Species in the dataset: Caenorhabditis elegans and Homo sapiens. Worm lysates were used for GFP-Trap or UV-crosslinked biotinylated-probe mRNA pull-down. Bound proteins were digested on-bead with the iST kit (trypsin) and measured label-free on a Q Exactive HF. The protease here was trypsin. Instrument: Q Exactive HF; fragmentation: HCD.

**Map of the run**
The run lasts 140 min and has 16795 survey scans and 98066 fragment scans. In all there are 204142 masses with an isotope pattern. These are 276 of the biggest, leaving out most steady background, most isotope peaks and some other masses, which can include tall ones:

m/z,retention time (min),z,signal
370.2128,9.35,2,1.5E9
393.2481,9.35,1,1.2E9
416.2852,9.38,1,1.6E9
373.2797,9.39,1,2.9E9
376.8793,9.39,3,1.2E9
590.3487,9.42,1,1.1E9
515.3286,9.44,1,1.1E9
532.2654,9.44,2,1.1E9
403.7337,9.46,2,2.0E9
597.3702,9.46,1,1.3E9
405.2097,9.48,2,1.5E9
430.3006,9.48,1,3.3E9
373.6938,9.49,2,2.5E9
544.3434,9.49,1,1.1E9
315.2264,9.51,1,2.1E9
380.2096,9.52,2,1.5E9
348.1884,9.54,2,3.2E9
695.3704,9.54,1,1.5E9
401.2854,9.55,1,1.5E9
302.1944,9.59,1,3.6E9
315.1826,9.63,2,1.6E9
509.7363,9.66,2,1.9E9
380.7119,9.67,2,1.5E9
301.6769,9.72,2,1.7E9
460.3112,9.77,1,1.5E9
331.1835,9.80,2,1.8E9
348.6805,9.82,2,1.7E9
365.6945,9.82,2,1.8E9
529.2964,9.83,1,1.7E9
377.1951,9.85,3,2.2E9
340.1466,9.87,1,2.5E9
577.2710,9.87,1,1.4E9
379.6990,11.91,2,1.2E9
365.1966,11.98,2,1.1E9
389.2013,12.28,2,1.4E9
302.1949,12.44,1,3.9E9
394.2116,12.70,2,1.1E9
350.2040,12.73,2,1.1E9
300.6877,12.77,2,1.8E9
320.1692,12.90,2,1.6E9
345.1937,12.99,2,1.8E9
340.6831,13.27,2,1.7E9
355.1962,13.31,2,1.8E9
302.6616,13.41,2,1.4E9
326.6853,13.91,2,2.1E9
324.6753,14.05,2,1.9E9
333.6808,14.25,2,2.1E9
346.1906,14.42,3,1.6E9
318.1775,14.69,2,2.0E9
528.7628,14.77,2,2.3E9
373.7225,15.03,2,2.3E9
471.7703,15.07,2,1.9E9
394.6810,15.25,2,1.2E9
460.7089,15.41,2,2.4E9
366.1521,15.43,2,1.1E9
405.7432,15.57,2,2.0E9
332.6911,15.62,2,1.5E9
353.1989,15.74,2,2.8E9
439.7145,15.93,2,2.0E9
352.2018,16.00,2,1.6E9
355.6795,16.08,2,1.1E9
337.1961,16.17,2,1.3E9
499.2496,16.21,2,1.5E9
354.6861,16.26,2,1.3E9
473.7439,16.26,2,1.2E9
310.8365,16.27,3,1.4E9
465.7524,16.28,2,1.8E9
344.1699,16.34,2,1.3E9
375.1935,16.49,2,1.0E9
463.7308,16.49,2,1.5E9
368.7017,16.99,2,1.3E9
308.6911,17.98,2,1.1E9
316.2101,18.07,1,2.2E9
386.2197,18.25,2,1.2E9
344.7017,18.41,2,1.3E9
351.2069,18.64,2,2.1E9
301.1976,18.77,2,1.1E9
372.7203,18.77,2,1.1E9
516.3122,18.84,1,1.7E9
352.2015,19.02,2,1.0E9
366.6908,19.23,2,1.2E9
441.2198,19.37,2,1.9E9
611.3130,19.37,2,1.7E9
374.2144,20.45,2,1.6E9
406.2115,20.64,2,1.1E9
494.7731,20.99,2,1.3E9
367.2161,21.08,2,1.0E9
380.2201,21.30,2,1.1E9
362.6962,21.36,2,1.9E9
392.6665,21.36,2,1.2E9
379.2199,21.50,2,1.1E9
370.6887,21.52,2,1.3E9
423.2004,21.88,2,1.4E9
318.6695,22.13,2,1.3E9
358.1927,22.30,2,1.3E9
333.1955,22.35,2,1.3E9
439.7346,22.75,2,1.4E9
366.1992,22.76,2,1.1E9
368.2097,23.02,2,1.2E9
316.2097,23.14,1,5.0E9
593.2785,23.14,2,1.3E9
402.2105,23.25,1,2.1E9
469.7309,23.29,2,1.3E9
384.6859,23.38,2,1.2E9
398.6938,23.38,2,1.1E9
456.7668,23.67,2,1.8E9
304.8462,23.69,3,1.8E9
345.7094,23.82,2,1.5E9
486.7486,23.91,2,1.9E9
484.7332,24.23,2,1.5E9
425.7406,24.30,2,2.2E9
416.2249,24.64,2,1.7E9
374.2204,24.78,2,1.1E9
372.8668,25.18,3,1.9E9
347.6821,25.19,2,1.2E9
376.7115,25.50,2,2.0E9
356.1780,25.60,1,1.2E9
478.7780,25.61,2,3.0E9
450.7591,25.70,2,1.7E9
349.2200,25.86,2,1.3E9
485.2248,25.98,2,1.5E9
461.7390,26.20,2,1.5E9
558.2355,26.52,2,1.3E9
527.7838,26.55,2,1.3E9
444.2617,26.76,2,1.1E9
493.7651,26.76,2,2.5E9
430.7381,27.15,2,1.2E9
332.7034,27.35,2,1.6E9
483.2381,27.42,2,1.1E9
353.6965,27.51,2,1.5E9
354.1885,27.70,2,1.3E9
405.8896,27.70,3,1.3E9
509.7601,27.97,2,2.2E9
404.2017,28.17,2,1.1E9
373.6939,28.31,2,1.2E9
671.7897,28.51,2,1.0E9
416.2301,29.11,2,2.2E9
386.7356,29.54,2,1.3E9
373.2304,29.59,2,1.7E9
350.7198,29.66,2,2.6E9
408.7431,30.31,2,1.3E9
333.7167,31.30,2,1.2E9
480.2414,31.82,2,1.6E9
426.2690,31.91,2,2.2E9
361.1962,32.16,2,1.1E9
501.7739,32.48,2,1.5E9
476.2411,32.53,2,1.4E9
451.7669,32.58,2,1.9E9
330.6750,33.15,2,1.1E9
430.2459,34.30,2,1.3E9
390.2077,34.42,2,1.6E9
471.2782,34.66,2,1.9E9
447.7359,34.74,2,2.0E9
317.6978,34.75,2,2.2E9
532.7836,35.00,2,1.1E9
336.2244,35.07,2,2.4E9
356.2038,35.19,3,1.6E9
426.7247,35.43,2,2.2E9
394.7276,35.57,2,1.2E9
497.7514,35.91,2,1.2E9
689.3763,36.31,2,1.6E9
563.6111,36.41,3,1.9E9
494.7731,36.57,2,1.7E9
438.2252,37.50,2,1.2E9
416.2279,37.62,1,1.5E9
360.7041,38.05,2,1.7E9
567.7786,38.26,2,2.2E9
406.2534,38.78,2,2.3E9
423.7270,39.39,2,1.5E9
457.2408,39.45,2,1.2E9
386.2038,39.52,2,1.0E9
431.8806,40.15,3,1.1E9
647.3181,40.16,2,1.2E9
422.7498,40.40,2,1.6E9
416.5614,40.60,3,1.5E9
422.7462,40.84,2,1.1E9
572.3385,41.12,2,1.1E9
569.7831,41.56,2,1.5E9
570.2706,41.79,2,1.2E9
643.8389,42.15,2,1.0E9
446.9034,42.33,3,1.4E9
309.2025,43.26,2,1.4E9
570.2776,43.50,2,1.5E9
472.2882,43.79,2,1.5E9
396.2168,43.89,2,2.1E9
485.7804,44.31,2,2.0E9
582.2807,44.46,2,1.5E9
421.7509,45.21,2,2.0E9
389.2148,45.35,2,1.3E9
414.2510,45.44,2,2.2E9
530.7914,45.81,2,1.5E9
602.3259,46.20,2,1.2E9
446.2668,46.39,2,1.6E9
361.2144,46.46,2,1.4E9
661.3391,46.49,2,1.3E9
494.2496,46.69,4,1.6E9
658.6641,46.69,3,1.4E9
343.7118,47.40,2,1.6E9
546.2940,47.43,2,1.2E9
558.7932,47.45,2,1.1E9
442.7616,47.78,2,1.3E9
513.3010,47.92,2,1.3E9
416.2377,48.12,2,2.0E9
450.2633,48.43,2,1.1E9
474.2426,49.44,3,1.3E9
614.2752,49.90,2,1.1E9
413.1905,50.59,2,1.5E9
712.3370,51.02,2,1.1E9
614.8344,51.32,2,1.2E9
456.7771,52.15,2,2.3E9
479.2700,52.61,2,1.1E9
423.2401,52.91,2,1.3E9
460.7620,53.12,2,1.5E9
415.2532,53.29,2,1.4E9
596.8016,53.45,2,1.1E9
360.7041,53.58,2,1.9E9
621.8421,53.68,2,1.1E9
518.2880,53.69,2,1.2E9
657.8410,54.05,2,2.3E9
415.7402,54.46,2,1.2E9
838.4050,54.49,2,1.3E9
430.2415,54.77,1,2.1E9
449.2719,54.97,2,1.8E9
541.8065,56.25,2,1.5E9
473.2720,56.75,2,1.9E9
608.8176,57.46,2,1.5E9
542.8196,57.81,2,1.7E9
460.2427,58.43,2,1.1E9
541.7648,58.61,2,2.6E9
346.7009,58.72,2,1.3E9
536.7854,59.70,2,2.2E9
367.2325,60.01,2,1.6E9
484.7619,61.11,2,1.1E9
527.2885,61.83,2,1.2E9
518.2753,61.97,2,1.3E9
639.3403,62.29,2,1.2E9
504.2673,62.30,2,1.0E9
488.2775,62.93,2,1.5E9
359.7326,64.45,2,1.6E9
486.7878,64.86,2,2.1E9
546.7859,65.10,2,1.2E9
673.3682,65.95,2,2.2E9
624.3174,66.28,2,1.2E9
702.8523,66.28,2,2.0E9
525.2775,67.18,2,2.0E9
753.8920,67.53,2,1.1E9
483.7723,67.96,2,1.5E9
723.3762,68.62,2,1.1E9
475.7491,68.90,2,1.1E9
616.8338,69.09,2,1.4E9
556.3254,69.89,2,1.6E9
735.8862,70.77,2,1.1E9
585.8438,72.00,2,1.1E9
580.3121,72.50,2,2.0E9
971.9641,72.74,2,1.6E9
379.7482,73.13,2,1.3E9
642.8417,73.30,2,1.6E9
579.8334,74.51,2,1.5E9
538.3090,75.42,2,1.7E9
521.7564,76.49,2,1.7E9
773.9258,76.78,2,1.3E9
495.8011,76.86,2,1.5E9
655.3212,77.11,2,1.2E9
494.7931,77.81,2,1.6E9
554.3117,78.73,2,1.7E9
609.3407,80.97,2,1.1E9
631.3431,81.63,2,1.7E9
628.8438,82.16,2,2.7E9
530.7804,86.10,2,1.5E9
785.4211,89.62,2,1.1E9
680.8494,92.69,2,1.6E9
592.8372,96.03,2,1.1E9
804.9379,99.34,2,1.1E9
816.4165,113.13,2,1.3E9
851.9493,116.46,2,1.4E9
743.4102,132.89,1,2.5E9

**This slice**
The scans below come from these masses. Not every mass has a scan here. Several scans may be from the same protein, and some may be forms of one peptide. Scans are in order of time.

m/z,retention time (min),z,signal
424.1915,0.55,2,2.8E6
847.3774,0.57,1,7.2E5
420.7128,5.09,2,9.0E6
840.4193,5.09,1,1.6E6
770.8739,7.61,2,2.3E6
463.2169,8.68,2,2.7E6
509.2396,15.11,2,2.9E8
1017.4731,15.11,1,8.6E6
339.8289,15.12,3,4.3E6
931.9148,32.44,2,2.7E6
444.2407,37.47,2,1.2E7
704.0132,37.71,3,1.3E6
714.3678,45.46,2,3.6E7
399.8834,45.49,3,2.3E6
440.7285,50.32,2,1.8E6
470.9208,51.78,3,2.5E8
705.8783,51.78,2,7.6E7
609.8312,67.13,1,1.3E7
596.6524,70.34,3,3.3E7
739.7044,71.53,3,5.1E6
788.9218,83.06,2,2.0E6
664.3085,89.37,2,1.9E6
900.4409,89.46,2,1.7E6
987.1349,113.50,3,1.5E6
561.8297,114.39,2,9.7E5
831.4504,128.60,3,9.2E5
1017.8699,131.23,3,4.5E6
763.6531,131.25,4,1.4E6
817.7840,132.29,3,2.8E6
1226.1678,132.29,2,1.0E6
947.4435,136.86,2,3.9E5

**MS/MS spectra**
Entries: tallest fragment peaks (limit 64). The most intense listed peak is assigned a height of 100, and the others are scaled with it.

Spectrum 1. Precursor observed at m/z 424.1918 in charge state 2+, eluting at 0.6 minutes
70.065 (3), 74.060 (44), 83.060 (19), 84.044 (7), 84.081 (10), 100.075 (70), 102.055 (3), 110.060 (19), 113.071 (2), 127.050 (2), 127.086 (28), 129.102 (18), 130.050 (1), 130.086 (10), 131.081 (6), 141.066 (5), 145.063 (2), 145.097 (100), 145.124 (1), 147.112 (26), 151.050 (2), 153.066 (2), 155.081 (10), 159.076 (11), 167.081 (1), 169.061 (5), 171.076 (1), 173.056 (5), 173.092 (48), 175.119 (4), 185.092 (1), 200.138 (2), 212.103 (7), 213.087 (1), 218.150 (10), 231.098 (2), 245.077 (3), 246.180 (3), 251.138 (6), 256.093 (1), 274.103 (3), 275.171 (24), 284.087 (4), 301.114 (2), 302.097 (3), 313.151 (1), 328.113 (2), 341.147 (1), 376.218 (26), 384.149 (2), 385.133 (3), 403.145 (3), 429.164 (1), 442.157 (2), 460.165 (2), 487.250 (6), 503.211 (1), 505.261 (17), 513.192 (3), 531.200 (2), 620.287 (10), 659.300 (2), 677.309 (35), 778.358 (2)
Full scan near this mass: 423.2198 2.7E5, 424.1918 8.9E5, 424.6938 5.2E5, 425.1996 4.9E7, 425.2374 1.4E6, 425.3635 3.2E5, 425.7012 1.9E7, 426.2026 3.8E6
Peaks accounted for: 147.112 y1, 275.171 y2, 213.087 b2, 328.113 b3, 429.164 b4, 129.102 y1-H2O, 130.086 y1-NH3, 84.044 a1, 185.092 a2, 74.060 imm(T), 84.081 imm(K-NH3)
Proposed peptide: [-17.0265]-QTDTGSQK - 90%

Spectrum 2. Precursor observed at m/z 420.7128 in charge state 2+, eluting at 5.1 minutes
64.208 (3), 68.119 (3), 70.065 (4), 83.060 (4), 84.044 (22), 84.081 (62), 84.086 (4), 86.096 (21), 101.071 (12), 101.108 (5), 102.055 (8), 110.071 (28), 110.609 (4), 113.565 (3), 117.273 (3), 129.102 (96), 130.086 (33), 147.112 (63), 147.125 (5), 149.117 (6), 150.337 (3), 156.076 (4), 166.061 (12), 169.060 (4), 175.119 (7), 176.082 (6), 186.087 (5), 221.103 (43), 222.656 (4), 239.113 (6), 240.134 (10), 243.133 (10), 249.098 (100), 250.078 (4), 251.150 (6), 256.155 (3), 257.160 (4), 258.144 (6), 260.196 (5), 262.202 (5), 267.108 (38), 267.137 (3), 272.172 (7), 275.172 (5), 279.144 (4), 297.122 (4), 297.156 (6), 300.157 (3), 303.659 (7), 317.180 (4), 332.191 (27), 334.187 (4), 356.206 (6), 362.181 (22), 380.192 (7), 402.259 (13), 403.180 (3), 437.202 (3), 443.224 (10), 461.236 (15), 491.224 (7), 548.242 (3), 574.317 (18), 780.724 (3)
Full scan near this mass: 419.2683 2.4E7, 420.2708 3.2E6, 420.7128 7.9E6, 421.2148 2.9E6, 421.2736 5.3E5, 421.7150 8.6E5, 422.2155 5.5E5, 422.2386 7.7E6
Peaks accounted for: 147.112 y1, 275.172 y2, 332.191 y3, 461.236 y4, 574.317 y5, 267.108 b2, 380.192 b3, 129.102 y1-H2O, 130.086 y1-NH3, 257.160 y2-H2O, 258.144 y2-NH3, 443.224 y4-H2O, 249.098 b2-H2O, 362.181 b3-H2O, 491.224 b4-H2O, 548.242 b5-H2O, 102.055 a1, 239.113 a2, 186.087 internal GQ, 243.133 internal LE, 251.150 internal HL, 300.157 internal LEG, 84.044 imm(E-H2O), 84.081 imm(K-NH3), 86.096 imm(L/I), 101.071 imm(Q), 101.108 imm(K), 110.071 imm(H)
Proposed peptide: EHLEGQK - 99%

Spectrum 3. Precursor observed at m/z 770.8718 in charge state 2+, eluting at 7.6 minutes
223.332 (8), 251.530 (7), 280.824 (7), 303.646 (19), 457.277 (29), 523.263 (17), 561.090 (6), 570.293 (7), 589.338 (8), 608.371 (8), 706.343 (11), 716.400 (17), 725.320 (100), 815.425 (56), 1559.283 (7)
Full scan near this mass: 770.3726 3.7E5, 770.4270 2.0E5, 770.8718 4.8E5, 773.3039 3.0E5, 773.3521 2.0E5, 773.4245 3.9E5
Peaks accounted for: nothing assigned
Proposed peptide: no reliable match

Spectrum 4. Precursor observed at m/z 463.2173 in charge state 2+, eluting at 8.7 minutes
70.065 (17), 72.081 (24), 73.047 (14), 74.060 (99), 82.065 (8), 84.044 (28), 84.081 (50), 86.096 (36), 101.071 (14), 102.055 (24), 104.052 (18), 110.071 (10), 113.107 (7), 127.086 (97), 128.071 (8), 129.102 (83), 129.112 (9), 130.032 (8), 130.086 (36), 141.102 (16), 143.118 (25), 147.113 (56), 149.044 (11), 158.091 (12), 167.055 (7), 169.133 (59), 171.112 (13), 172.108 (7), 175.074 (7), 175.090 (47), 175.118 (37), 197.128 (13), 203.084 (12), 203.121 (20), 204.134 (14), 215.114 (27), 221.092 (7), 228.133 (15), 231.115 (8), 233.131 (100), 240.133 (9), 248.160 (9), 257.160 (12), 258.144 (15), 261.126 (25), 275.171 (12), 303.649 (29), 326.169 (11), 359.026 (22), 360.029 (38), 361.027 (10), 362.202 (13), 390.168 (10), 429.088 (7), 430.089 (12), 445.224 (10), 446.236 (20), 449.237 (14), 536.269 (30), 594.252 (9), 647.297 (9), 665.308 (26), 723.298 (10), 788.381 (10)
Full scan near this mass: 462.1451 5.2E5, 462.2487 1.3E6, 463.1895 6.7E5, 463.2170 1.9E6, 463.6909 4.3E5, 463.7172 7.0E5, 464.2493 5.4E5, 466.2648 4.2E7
Peaks accounted for: 147.113 y1, 275.171 y2, 362.202 y3, 449.237 y4, 536.269 y5, 665.308 y6, 261.126 b2, 390.168 b3, 129.102 y1-H2O, 130.086 y1-NH3, 257.160 y2-H2O, 258.144 y2-NH3, 647.297 y6-H2O, 197.128 b2-CH4SO, 326.169 b3-CH4SO, 233.131 a2, 84.044 imm(E-H2O), 84.081 imm(K-NH3), 86.096 imm(L/I), 101.071 imm(Q), 102.055 imm(E), 104.052 imm(M)
Proposed peptide: M[+15.9949]LESSSQK - 99%

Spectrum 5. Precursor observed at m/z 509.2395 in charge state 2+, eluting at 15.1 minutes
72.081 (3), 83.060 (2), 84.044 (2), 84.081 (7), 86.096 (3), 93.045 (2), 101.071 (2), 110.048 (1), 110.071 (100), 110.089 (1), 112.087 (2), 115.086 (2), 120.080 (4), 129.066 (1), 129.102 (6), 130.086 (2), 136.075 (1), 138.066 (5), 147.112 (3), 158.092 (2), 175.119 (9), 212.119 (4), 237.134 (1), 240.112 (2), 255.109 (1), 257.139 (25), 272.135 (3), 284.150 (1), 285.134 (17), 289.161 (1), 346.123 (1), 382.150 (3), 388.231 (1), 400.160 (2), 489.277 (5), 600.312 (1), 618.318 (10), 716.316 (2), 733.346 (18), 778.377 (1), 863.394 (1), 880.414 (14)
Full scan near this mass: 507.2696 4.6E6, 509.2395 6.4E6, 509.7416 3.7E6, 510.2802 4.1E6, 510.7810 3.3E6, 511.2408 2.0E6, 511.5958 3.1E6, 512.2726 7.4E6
Peaks accounted for: 175.119 y1, 289.161 y2, 388.231 y3, 489.277 y4, 618.318 y5, 733.346 y6, 880.414 y7, 285.134 b2, 400.160 b3, 158.092 y1-NH3, 272.135 y2-NH3, 600.312 y5-H2O, 716.316 y6-NH3, 863.394 y7-NH3, 382.150 b3-H2O, 257.139 a2, 346.123 internal DET, 72.081 imm(V), 84.044 imm(E-H2O), 110.071 imm(H), 112.087 imm(R-NH3), 120.080 imm(F)
Proposed peptide: HFDETVNR - 99%

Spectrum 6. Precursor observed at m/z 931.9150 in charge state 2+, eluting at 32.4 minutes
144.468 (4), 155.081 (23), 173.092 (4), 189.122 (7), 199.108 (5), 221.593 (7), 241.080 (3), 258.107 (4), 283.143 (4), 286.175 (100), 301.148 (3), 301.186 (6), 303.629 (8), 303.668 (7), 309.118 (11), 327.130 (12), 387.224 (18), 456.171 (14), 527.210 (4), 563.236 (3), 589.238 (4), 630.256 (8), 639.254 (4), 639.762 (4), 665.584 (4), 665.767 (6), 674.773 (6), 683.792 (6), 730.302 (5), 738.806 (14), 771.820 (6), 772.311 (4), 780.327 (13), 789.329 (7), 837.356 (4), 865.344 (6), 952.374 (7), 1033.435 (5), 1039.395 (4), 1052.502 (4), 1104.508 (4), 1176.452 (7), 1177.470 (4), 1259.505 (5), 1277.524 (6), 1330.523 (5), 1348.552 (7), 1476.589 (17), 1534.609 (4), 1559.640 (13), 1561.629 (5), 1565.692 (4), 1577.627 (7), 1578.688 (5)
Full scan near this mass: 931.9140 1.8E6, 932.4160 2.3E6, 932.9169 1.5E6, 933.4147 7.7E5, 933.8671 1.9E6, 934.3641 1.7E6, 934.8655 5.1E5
Peaks accounted for: 189.122 y2, 286.175 y3, 387.224 y4, 327.130 b3, 456.171 b4, 527.210 b5, 865.344 b8, 952.374 b9, 1039.395 b10, 1176.452 b11, 1277.524 b12, 639.254 b12²⁺, 1348.552 b13, 674.773 b13²⁺, 1476.589 b14, 738.806 b14²⁺, 1577.627 b15, 789.329 b15²⁺, 309.118 b3-H2O, 1259.505 b12-H2O, 630.256 b12-H2O²⁺, 1330.523 b13-H2O, 665.767 b13-H2O²⁺, 730.302 b14-NH3²⁺, 1559.640 b15-H2O, 780.327 b15-H2O²⁺, 155.081 internal PG, 173.092 internal TA, 199.108 internal TP, 258.107 internal QE, 301.148 internal TAQ, 639.762 b12²⁺ 13C
Proposed peptide: [-17.0265]-QSQEASNHSSHTAQTPGI - 99%

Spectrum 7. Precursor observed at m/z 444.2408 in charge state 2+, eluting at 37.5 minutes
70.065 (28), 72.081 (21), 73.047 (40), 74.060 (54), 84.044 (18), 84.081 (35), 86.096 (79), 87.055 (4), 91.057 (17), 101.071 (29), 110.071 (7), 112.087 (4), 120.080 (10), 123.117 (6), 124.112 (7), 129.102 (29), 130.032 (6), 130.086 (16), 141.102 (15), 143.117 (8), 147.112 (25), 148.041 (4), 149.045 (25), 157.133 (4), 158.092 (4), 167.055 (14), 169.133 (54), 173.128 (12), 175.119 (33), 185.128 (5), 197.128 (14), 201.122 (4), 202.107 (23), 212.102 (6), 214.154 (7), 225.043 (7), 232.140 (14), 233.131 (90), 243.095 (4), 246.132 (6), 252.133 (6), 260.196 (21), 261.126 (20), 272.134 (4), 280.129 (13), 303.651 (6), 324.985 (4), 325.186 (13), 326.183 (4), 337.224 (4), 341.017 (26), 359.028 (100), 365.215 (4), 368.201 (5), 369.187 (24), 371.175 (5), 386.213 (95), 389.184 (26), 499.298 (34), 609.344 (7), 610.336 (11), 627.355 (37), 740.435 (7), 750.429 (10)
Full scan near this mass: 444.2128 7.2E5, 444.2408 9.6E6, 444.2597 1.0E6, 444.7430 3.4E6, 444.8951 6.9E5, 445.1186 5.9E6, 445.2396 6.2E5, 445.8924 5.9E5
Peaks accounted for: 175.119 y1, 386.213 y3, 499.298 y4, 627.355 y5, 740.435 y6, 261.126 b2, 389.184 b3, 158.092 y1-NH3, 272.134 y2-NH3, 368.201 y3-H2O, 369.187 y3-NH3, 197.128 b2-CH4SO, 325.186 b3-CH4SO, 371.175 b3-H2O, 233.131 a2, 70.065 imm(P), 84.044 imm(Q-NH3), 86.096 imm(L/I), 87.055 imm(N), 101.071 imm(Q), 112.087 imm(R-NH3)
Proposed peptide: M[+15.9949]LQIPNR - 99%

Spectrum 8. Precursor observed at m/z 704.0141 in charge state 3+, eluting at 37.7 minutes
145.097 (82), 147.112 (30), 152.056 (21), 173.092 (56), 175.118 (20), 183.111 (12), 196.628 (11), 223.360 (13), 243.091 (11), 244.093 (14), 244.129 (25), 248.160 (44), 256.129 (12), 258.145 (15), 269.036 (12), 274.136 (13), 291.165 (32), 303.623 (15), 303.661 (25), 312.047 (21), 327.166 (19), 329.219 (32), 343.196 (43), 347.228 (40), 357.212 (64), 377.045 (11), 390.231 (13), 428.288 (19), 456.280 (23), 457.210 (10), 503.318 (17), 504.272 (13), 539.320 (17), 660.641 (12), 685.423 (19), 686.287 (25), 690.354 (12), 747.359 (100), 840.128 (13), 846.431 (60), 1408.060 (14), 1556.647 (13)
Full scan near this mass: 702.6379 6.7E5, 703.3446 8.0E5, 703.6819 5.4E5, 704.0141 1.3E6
Peaks accounted for: nothing assigned
Proposed peptide: no reliable match

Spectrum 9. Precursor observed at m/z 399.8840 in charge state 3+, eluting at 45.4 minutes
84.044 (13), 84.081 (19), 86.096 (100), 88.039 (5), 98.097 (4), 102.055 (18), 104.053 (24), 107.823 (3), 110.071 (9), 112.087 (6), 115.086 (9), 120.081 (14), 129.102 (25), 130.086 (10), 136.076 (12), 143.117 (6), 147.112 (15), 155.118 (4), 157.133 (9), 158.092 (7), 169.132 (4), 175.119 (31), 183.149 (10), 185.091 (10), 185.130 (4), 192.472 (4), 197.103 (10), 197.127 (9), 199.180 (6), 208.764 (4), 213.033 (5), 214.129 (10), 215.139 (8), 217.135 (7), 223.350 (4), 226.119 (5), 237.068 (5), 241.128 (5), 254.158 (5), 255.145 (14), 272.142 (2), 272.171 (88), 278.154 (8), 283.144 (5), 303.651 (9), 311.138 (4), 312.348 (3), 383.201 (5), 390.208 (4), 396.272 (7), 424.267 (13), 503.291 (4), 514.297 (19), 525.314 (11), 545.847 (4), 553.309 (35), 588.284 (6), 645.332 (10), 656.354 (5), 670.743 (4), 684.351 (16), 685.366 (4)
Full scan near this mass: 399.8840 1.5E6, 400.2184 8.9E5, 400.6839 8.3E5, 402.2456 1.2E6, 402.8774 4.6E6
Peaks accounted for: 175.119 y1, 272.171 y2, 514.297 y4, 645.332 y5, 214.129 b2, 424.267 b4, 553.309 b5, 684.351 b6, 158.092 y1-NH3, 255.145 y2-NH3, 383.201 y3-H2O, 197.103 b2-NH3, 396.272 a4, 525.314 a5, 656.354 a6, 84.044 imm(E-H2O), 86.096 imm(L/I), 102.055 imm(E), 104.053 imm(M), 112.087 imm(R-NH3)
Proposed peptide: GRPLEMIEPR - 99%

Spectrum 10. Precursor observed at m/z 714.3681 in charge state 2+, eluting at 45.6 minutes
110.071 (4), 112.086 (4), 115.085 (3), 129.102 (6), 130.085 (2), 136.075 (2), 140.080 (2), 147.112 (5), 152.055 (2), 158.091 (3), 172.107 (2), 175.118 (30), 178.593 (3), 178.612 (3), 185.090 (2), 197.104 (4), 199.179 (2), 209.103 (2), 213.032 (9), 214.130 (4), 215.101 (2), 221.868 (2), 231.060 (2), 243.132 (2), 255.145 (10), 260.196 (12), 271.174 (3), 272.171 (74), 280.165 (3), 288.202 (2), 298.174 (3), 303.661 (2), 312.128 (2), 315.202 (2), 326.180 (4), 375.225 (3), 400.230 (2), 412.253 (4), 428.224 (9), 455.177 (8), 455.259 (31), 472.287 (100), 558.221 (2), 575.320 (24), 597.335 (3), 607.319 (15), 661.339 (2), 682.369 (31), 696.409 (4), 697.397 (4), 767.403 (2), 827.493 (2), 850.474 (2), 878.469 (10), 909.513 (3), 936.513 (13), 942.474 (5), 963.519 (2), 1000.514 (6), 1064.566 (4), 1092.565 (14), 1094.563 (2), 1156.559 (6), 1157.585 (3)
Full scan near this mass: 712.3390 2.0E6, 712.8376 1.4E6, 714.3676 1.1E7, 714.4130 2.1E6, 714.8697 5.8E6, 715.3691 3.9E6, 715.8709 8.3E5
Peaks accounted for: 175.118 y1, 272.171 y2, 661.339 y5, 1000.514 y8, 607.319 y10²⁺, 215.101 b2, 428.224 b4, 767.403 b7, 1156.559 b10, 158.091 y1-NH3, 255.145 y2-NH3, 597.335 y5-CH4SO, 936.513 y8-CH4SO, 575.320 y10-CH4SO²⁺, 963.519 b9-CH4SO, 1092.565 b10-CH4SO, 400.230 a4, 682.369 prec-CH4SO²⁺, 112.086 imm(R-NH3)
Proposed peptide: VN[+0.9840]GRPLEM[+15.9949]IEPR - 55%

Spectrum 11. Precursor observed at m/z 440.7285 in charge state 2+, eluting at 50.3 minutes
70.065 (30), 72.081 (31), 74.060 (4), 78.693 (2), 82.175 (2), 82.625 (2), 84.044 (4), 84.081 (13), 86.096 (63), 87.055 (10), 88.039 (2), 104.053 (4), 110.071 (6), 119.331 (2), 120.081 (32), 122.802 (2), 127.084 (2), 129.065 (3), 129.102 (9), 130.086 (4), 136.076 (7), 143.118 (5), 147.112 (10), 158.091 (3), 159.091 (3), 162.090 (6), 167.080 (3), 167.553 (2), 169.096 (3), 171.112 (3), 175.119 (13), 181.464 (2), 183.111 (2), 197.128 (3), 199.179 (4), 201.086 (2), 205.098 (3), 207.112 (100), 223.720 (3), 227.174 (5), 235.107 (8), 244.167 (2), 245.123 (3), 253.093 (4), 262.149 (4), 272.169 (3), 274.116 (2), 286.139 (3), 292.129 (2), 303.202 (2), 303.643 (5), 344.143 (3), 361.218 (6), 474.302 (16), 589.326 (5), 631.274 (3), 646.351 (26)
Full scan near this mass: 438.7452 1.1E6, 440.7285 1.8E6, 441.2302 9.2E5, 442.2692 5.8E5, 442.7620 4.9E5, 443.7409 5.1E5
Peaks accounted for: 175.119 y1, 262.149 y2, 361.218 y3, 474.302 y4, 589.326 y5, 646.351 y6, 235.107 b2, 292.129 b3, 158.091 y1-NH3, 245.123 y2-NH3, 274.116 b3-H2O, 207.112 a2, 205.098 internal FG, 286.139 internal GDL, 72.081 imm(V), 86.096 imm(L/I), 88.039 imm(D), 120.081 imm(F)
Proposed peptide: SFGDLVSR - 99%

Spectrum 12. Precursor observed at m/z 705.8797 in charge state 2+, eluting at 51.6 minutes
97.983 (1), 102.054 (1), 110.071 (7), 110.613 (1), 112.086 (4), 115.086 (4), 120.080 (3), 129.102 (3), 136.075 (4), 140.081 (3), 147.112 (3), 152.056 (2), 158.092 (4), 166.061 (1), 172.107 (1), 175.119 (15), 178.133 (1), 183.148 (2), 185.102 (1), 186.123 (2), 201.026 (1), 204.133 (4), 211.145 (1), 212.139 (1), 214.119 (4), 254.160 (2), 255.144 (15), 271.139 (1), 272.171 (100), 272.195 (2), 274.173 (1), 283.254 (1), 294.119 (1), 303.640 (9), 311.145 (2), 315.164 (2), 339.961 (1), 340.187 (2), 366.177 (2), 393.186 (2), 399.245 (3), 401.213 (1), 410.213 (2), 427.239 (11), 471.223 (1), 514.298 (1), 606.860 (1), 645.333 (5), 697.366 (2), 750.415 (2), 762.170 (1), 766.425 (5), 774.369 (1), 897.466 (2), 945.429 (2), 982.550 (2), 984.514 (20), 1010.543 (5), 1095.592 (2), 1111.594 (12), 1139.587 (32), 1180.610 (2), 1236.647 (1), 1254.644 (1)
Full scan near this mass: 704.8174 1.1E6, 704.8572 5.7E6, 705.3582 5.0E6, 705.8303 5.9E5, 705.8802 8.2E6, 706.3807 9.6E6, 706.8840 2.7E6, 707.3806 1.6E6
Against scan 9, this peptide measures about 213.11 Da heavier. Recurring here: scan 9's y1, y2, y4 and y5. Shifted by that mass: scan 9's b2 to 427.239 (b4 here), b5 to 766.425 (b7 here), b6 to 897.466 (b8 here).
Peaks accounted for: 175.119 y1, 272.171 y2, 401.213 y3, 514.298 y4, 645.333 y5, 774.369 y6, 984.514 y8, 214.119 b2, 271.139 b3, 427.239 b4, 766.425 b7, 897.466 b8, 1010.543 b9, 1139.587 b10, 1236.647 b11, 158.092 y1-NH3, 254.160 y2-H2O, 255.144 y2-NH3, 1180.610 y10-NH3, 410.213 b4-NH3, 186.123 a2, 399.245 a4, 982.550 a9, 1111.594 a10, 697.366 prec-NH3²⁺, 183.148 internal PL-CO, 211.145 internal PL, 340.187 internal PLE, 471.223 internal PLEM, 102.054 imm(E), 112.086 imm(R-NH3)
Proposed peptide: VNGRPLEMIEPR - 99%

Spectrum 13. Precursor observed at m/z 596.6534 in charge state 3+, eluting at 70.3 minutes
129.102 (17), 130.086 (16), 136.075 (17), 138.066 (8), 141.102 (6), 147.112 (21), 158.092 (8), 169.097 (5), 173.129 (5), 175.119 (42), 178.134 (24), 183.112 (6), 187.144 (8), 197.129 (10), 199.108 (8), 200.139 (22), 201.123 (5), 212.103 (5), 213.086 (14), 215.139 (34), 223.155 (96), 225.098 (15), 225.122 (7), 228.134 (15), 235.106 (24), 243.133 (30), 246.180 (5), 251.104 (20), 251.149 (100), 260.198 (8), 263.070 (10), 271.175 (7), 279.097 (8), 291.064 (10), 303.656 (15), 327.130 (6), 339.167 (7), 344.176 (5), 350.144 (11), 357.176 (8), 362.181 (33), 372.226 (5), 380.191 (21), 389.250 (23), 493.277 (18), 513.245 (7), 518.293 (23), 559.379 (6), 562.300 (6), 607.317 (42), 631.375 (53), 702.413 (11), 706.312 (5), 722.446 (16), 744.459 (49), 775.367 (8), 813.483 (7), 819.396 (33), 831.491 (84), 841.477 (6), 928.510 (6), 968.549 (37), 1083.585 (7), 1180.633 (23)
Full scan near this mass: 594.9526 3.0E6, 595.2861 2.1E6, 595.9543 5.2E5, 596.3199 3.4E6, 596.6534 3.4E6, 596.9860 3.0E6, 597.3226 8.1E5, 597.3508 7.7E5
Peaks accounted for: 175.119 y1, 389.250 y3, 518.293 y4, 631.375 y5, 744.459 y6, 831.491 y7, 968.549 y8, 1083.585 y9, 1180.633 y10, 251.149 b2, 380.191 b3, 493.277 b4, 607.317 b5, 819.396 b7, 158.092 y1-NH3, 271.175 y2-NH3, 372.226 y3-NH3, 813.483 y7-H2O, 362.181 b3-H2O, 344.176 b6-NH3²⁺, 513.245 b9-H2O²⁺, 223.155 a2, 173.129 internal SI-CO, 183.112 internal SI-H2O, 187.144 internal TL-CO, 197.129 internal TL-H2O, 200.139 internal IN-CO, 201.123 internal SI, 212.103 internal NP, 213.086 internal PD, 215.139 internal TL, 225.098 internal HS, 225.122 internal LE-H2O, 228.134 internal IN, 243.133 internal LE, 327.130 internal NPD, 339.167 internal EIN-H2O, 350.144 internal PDH, 357.176 internal EIN
Proposed peptide: HLEINPDHSIIETLR isolated at M+1 - 90%

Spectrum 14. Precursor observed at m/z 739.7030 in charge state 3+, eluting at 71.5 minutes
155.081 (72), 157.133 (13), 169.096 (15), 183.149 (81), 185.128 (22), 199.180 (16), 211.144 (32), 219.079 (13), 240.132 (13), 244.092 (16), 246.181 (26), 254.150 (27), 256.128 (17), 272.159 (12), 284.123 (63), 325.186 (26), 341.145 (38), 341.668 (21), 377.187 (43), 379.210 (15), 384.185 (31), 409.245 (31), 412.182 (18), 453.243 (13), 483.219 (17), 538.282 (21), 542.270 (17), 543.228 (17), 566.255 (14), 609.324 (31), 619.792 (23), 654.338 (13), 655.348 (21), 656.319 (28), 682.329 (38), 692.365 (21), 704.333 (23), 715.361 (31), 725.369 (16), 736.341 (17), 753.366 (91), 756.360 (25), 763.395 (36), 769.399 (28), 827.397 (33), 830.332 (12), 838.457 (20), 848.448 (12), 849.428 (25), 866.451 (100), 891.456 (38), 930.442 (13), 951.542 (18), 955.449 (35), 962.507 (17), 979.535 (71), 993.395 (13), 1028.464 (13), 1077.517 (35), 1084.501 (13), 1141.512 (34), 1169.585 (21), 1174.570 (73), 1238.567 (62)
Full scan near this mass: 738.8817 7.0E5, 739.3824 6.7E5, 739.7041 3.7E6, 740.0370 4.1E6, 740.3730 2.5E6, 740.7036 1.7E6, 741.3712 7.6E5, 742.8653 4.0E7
Peaks accounted for: 246.181 y2, 409.245 y3, 538.282 y4, 609.324 y5, 756.360 y6, 827.397 y7, 955.449 y9, 1084.501 y10, 1141.512 y11, 1238.567 y12, 619.792 y12²⁺, 211.144 b2, 325.186 b3, 682.329 b6, 341.668 b6²⁺, 753.366 b7, 377.187 b7²⁺, 866.451 b8, 979.535 b9, 692.365 y6-CH4SO, 763.395 y7-CH4SO, 891.456 y9-CH4SO, 1077.517 y11-CH4SO, 1174.570 y12-CH4SO, 736.341 b7-NH3, 848.448 b8-H2O, 849.428 b8-NH3, 962.507 b9-NH3, 183.149 a2, 654.338 a6, 725.369 a7, 838.457 a8, 951.542 a9, 155.081 internal PG, 157.133 internal AL-CO, 185.128 internal AL, 219.079 internal AM[+15.9949], 244.092 internal GEG, 284.123 internal PGE, 341.145 internal PGEG, 379.210 internal GHAL, 412.182 internal PGEGA, 483.219 internal PGEGAA
Proposed peptide: PLNYGHALLPGEGAAM[+15.9949]AEYVK - 99%

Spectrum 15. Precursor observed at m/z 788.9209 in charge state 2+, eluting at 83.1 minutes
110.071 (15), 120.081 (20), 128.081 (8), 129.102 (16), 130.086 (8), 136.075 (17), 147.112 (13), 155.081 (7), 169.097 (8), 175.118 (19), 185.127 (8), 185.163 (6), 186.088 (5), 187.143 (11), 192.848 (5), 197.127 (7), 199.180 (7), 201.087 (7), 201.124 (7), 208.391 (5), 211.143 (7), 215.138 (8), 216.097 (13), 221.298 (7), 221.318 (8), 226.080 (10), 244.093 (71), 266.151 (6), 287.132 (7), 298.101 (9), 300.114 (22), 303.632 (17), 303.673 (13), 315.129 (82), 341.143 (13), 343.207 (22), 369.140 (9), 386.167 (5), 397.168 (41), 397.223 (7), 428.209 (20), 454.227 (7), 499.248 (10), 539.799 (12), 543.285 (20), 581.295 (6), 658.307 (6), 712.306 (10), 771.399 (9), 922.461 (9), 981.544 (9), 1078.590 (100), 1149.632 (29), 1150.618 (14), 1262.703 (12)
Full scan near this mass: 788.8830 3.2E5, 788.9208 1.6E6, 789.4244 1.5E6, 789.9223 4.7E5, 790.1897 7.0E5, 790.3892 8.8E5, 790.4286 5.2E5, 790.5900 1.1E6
Peaks accounted for: 175.118 y1, 343.207 y3, 543.285 y5, 658.307 y6, 771.399 y7, 981.544 y9, 1078.590 y10, 539.799 y10²⁺, 1149.632 y11, 1262.703 y12, 244.093 b2, 315.129 b3, 428.209 b4, 499.248 b5, 226.080 b2-H2O, 298.101 b3-NH3, 216.097 a2, 287.132 a3, 169.097 internal AP, 185.127 internal AL, 201.087 internal EA, 211.143 internal PL, 266.151 internal APP
Proposed peptide: NEALAPPLLDAEPAR - 99%

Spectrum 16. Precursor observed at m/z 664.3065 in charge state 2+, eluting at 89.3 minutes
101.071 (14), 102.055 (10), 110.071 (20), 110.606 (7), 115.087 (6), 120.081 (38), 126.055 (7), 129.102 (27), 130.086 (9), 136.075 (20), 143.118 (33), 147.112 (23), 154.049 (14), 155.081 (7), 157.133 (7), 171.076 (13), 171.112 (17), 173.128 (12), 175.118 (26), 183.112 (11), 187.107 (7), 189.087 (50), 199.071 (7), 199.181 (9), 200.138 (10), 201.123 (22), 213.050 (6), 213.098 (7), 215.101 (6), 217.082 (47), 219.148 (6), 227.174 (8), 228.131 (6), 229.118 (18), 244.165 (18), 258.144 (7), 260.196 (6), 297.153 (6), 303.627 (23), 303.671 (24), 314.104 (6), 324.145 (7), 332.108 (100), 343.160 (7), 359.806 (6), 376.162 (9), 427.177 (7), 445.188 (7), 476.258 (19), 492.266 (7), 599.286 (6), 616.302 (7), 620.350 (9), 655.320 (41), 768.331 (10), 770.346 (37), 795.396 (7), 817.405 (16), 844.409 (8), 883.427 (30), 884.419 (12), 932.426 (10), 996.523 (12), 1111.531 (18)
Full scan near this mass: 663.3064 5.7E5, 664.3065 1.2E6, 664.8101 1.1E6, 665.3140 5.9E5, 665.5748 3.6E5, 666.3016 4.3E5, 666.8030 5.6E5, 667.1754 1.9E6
Peaks accounted for: 175.118 y1, 492.266 y4, 655.320 y5, 770.346 y6, 883.427 y7, 996.523 y8, 1111.531 y9, 217.082 b2, 332.108 b3, 445.188 b4, 199.071 b2-H2O, 314.104 b3-H2O, 427.177 b4-H2O, 189.087 a2, 171.076 internal GP[+15.9949], 199.181 internal LL-CO, 201.123 internal DL-CO, 227.174 internal LL, 229.118 internal DL, 102.055 imm(E), 120.081 imm(F), 136.075 imm(Y)
Proposed peptide: SEDLLDYGP[+15.9949]FR - 45%

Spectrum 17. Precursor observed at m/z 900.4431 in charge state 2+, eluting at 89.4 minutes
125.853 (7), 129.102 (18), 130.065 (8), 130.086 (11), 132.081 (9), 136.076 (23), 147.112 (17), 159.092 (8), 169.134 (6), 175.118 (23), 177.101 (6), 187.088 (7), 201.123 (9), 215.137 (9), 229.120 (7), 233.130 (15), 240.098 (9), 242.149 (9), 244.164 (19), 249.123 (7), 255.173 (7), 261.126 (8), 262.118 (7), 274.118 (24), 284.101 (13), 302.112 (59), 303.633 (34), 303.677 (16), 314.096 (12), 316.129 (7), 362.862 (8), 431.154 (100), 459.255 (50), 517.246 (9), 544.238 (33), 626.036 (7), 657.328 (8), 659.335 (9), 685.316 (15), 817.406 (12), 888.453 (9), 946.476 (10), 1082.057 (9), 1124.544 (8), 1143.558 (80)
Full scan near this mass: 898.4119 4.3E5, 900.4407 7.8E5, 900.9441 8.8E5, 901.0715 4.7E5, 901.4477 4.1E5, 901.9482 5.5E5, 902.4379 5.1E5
Peaks accounted for: 147.112 y1, 459.255 y4, 659.335 y6, 817.406 y8, 1143.558 y12, 302.112 b2, 431.154 b3, 544.238 b4, 657.328 b5, 129.102 y1-H2O, 130.086 y1-NH3, 284.101 b2-H2O, 274.118 a2, 316.129 internal WE, 159.092 imm(W)
Proposed peptide: DWELLPSAAASAEPQSK - 99%

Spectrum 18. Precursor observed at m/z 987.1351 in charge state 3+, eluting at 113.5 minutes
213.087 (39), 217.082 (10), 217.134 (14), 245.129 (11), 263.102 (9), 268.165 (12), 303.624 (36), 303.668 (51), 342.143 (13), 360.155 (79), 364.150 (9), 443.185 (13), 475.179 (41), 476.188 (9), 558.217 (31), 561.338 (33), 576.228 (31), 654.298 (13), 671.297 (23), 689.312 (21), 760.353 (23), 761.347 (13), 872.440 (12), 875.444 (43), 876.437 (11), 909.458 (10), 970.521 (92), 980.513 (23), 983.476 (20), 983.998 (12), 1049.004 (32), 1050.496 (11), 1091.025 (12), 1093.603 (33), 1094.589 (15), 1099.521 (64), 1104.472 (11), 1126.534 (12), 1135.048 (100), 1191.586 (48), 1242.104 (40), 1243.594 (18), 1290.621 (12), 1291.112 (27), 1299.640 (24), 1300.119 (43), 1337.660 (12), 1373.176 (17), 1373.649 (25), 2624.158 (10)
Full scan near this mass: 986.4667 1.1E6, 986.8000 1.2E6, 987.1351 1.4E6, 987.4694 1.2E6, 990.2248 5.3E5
Peaks accounted for: 980.513 y9, 1093.603 y10, 1337.660 y12, 875.444 y15²⁺, 983.476 y17²⁺, 1049.004 y18²⁺, 1099.521 y19²⁺, 1135.048 y20²⁺, 1191.586 y21²⁺, 1242.104 y22²⁺, 1299.640 y23²⁺, 1373.176 y24²⁺, 213.087 b2, 360.155 b3, 475.179 b4, 576.228 b5, 689.312 b6, 760.353 b7, 1091.025 y19-NH3²⁺, 1126.534 y20-NH3²⁺, 1290.621 y23-H2O²⁺, 1291.112 y23-NH3²⁺, 342.143 b3-H2O, 558.217 b5-H2O, 671.297 b6-H2O, 217.082 internal DT, 217.134 internal PF-CO, 245.129 internal PF, 263.102 internal FD, 364.150 internal FDT
Proposed peptide: DPFDTLATMTDQQREDITSSAQFALR isolated at M+2 - 90%

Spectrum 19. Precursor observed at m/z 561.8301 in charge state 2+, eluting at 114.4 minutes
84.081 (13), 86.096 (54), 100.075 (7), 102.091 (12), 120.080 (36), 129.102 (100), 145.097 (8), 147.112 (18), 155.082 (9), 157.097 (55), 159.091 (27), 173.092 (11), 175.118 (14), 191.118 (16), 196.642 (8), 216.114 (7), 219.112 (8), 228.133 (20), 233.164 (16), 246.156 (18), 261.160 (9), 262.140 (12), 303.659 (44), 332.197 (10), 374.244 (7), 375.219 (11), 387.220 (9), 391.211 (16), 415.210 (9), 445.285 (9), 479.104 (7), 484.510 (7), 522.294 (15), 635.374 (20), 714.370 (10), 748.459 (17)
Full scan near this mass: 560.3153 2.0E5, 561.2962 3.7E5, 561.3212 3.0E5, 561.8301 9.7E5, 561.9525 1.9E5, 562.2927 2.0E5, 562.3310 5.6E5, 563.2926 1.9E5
Peaks accounted for: 147.112 y1, 262.140 y2, 375.219 y3, 522.294 y4, 635.374 y5, 748.459 y6, 157.097 b2, 228.133 b3, 129.102 a2, 191.118 internal AF-CO, 219.112 internal AF, 233.164 internal FI-CO, 261.160 internal FI, 332.197 internal AFI, 374.244 internal FIL, 84.081 imm(K-NH3), 86.096 imm(L/I), 120.080 imm(F)
Proposed peptide: GVAFILFLDK - 99%

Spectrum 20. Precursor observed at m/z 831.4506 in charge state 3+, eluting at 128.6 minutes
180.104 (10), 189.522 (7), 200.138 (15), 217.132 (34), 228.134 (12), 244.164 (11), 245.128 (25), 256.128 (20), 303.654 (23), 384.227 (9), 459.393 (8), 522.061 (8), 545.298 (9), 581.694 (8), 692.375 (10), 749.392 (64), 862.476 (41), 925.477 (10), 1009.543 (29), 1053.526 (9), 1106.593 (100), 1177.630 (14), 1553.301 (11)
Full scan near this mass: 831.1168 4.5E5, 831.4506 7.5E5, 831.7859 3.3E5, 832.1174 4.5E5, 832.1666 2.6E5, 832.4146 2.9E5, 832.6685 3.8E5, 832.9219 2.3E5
Peaks accounted for: 749.392 y7, 862.476 y8, 1009.543 y9, 1106.593 y10, 1177.630 y22²⁺
Proposed peptide: HDALKTYASLATLPFLSTVVTDK isolated at M+1 - 60%

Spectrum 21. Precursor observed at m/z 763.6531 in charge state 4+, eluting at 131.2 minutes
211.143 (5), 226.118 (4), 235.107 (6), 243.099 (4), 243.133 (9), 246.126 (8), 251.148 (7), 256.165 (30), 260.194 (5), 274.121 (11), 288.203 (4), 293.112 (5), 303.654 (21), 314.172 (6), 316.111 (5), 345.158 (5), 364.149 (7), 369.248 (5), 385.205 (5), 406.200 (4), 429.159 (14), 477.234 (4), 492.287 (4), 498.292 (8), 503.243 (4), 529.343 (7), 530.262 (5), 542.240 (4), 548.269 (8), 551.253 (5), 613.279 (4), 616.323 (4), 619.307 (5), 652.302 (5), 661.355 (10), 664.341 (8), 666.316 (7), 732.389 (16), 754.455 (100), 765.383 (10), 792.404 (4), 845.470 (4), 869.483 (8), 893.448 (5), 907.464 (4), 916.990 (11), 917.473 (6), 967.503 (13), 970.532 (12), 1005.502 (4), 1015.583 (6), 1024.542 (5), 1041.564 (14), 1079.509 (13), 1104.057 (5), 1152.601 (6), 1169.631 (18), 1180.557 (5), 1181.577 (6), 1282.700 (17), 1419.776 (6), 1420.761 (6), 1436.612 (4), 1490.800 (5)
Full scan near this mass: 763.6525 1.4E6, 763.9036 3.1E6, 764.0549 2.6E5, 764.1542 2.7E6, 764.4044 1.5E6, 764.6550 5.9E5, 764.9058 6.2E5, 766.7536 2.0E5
Peaks accounted for: 288.203 y2, 529.343 y4, 754.455 y6, 869.483 y7, 970.532 y8, 1041.564 y9, 1169.631 y10, 1282.700 y11, 1419.776 y12, 1490.800 y13, 916.990 y17²⁺, 967.503 y18²⁺, 1104.057 y20²⁺, 256.165 b3, 369.248 b4, 498.292 b5, 661.355 b6, 732.389 b7, 845.470 b8, 1005.502 b9, 1024.542 y9-NH3, 1152.601 y10-NH3, 226.118 internal PQ, 235.107 internal YA, 243.133 internal LE, 246.126 internal LC[+57.0215]-CO, 251.148 internal HL, 274.121 internal LC[+57.0215], 293.112 internal EY, 314.172 internal ALE, 345.158 internal ALC[+57.0215], 364.149 internal EYA, 477.234 internal ALEY
Proposed peptide: ALALEYALC[+57.0215]LTGDGLAHLQATDPQQLLR - 99%

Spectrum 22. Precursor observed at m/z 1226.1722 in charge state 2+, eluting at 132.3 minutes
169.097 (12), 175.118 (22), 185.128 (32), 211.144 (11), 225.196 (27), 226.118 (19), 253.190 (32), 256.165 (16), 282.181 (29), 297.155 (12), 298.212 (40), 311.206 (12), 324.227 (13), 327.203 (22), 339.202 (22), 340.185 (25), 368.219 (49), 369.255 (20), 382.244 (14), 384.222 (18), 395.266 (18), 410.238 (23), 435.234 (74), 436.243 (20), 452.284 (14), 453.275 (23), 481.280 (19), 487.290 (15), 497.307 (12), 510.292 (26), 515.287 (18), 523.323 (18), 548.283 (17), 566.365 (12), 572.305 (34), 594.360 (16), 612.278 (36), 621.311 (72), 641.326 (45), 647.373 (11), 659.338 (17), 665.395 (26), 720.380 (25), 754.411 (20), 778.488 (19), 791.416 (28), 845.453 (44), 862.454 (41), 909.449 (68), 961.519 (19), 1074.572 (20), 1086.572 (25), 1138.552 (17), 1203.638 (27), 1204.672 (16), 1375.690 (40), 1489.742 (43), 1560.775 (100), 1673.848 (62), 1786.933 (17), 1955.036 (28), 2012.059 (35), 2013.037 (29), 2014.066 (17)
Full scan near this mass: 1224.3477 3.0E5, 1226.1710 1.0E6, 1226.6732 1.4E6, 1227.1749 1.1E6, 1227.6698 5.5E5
Peaks accounted for: 175.118 y1, 435.234 y3, 621.311 y4, 720.380 y5, 791.416 y6, 862.454 y7, 961.519 y8, 1203.638 y10, 1375.690 y12, 1489.742 y13, 1560.775 y14, 1673.848 y15, 1786.933 y16, 1955.036 y18, 2012.059 y19, 185.128 b2, 298.212 b3, 497.307 b6, 594.360 b7, 665.395 b8, 778.488 b9, 566.365 a7, 169.097 internal PA, 226.118 internal AGP, 256.165 internal LAA, 282.181 internal PAL, 297.155 internal AAGP, 339.202 internal GPAL, 395.266 internal PALI
Proposed peptide: ALLAAGPALIANGDELVAAVWPYR - 99%

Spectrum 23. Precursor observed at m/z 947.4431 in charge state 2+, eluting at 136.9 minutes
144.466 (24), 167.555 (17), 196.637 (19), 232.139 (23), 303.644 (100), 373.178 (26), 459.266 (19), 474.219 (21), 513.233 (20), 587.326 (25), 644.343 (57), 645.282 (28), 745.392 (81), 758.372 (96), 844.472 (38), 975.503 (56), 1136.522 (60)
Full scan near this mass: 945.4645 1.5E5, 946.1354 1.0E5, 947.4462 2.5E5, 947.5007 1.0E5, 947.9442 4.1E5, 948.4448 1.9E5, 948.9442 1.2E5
Peaks accounted for: 745.392 y6, 373.178 b4
Proposed peptide: VGDTC[+57.0215]VWDSKVENQQK isolated at M+1 - 45%

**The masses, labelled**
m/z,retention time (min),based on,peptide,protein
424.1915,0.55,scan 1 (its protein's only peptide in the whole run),[-17.0265]-QTDTGSQK,CCSAP (rests on one peptide)
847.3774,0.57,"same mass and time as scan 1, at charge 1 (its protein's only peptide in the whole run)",[-17.0265]-QTDTGSQK,CCSAP (rests on one peptide)
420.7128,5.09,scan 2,EHLEGQK,ZFR
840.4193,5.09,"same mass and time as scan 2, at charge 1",EHLEGQK,ZFR
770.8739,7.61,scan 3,unassigned,-
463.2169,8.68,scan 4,M[+15.9949]LESSSQK,EMC4
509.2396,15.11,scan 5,HFDETVNR,RPN1
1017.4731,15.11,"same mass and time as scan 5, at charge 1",HFDETVNR,RPN1
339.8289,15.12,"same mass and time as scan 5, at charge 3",HFDETVNR,RPN1
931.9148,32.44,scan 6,[-17.0265]-QSQEASNHSSHTAQTPGI,MRPL17
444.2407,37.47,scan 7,M[+15.9949]LQIPNR,MRPL17
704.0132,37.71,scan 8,unassigned,-
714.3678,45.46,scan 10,VN[+0.9840]GRPLEM[+15.9949]IEPR (uncertain),"RPS16, if the peptide is right"
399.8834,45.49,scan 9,GRPLEMIEPR,RPS16
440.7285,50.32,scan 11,SFGDLVSR,ZNF317
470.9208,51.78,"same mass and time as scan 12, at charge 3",VNGRPLEMIEPR,RPS16
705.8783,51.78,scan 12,VNGRPLEMIEPR,RPS16
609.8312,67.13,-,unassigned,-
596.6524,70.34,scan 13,HLEINPDHSIIETLR isolated at M+1,HSP90AA1
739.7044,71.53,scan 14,PLNYGHALLPGEGAAM[+15.9949]AEYVK,NKAP
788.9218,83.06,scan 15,NEALAPPLLDAEPAR,MGAT2
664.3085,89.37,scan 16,SEDLLDYGP[+15.9949]FR (only a guess),"RPN1, if the peptide is right"
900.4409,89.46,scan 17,DWELLPSAAASAEPQSK,PRRC2A
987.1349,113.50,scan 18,DPFDTLATMTDQQREDITSSAQFALR isolated at M+2,ZFR
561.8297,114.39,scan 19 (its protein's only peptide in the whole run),GVAFILFLDK,ZCRB1 (rests on one peptide)
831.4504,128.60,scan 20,HDALKTYASLATLPFLSTVVTDK isolated at M+1 (uncertain),"TMEM126B, if the peptide is right"
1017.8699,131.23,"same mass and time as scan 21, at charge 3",ALALEYALC[+57.0215]LTGDGLAHLQATDPQQLLR,ATP13A1
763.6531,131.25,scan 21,ALALEYALC[+57.0215]LTGDGLAHLQATDPQQLLR,ATP13A1
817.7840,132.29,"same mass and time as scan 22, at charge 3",ALLAAGPALIANGDELVAAVWPYR,ATP13A1
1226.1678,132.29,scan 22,ALLAAGPALIANGDELVAAVWPYR,ATP13A1
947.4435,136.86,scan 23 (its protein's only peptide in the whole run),VGDTC[+57.0215]VWDSKVENQQK isolated at M+1 (only a guess),"ZFP62, if the peptide is right (rests on one peptide)"

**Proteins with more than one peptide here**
- Scans 2 and 18: 2 peptides of Zinc finger RNA-binding protein (ZFR, Q96KR1, Homo sapiens). These scans cover residues 348-354 and 994-1019 of its 1074 residues.
- Scans 6 and 7: 2 peptides of Large ribosomal subunit protein bL17m (MRPL17, Q9NRX2, Homo sapiens). These scans cover residues 107-113 and 158-175 of its 175 residues.
- Scans 9 and 12: 2 peptides of Small ribosomal subunit protein uS9 (RPS16, P62249, Homo sapiens). These scans cover residues 34-45 of its 146 residues. Scan 10 may belong here too.
- Scans 21 and 22: 2 peptides of Endoplasmic reticulum transmembrane helix translocase (ATP13A1, Q9HD20, Homo sapiens). These scans cover residues 34-57 and 802-829 of its 1204 residues.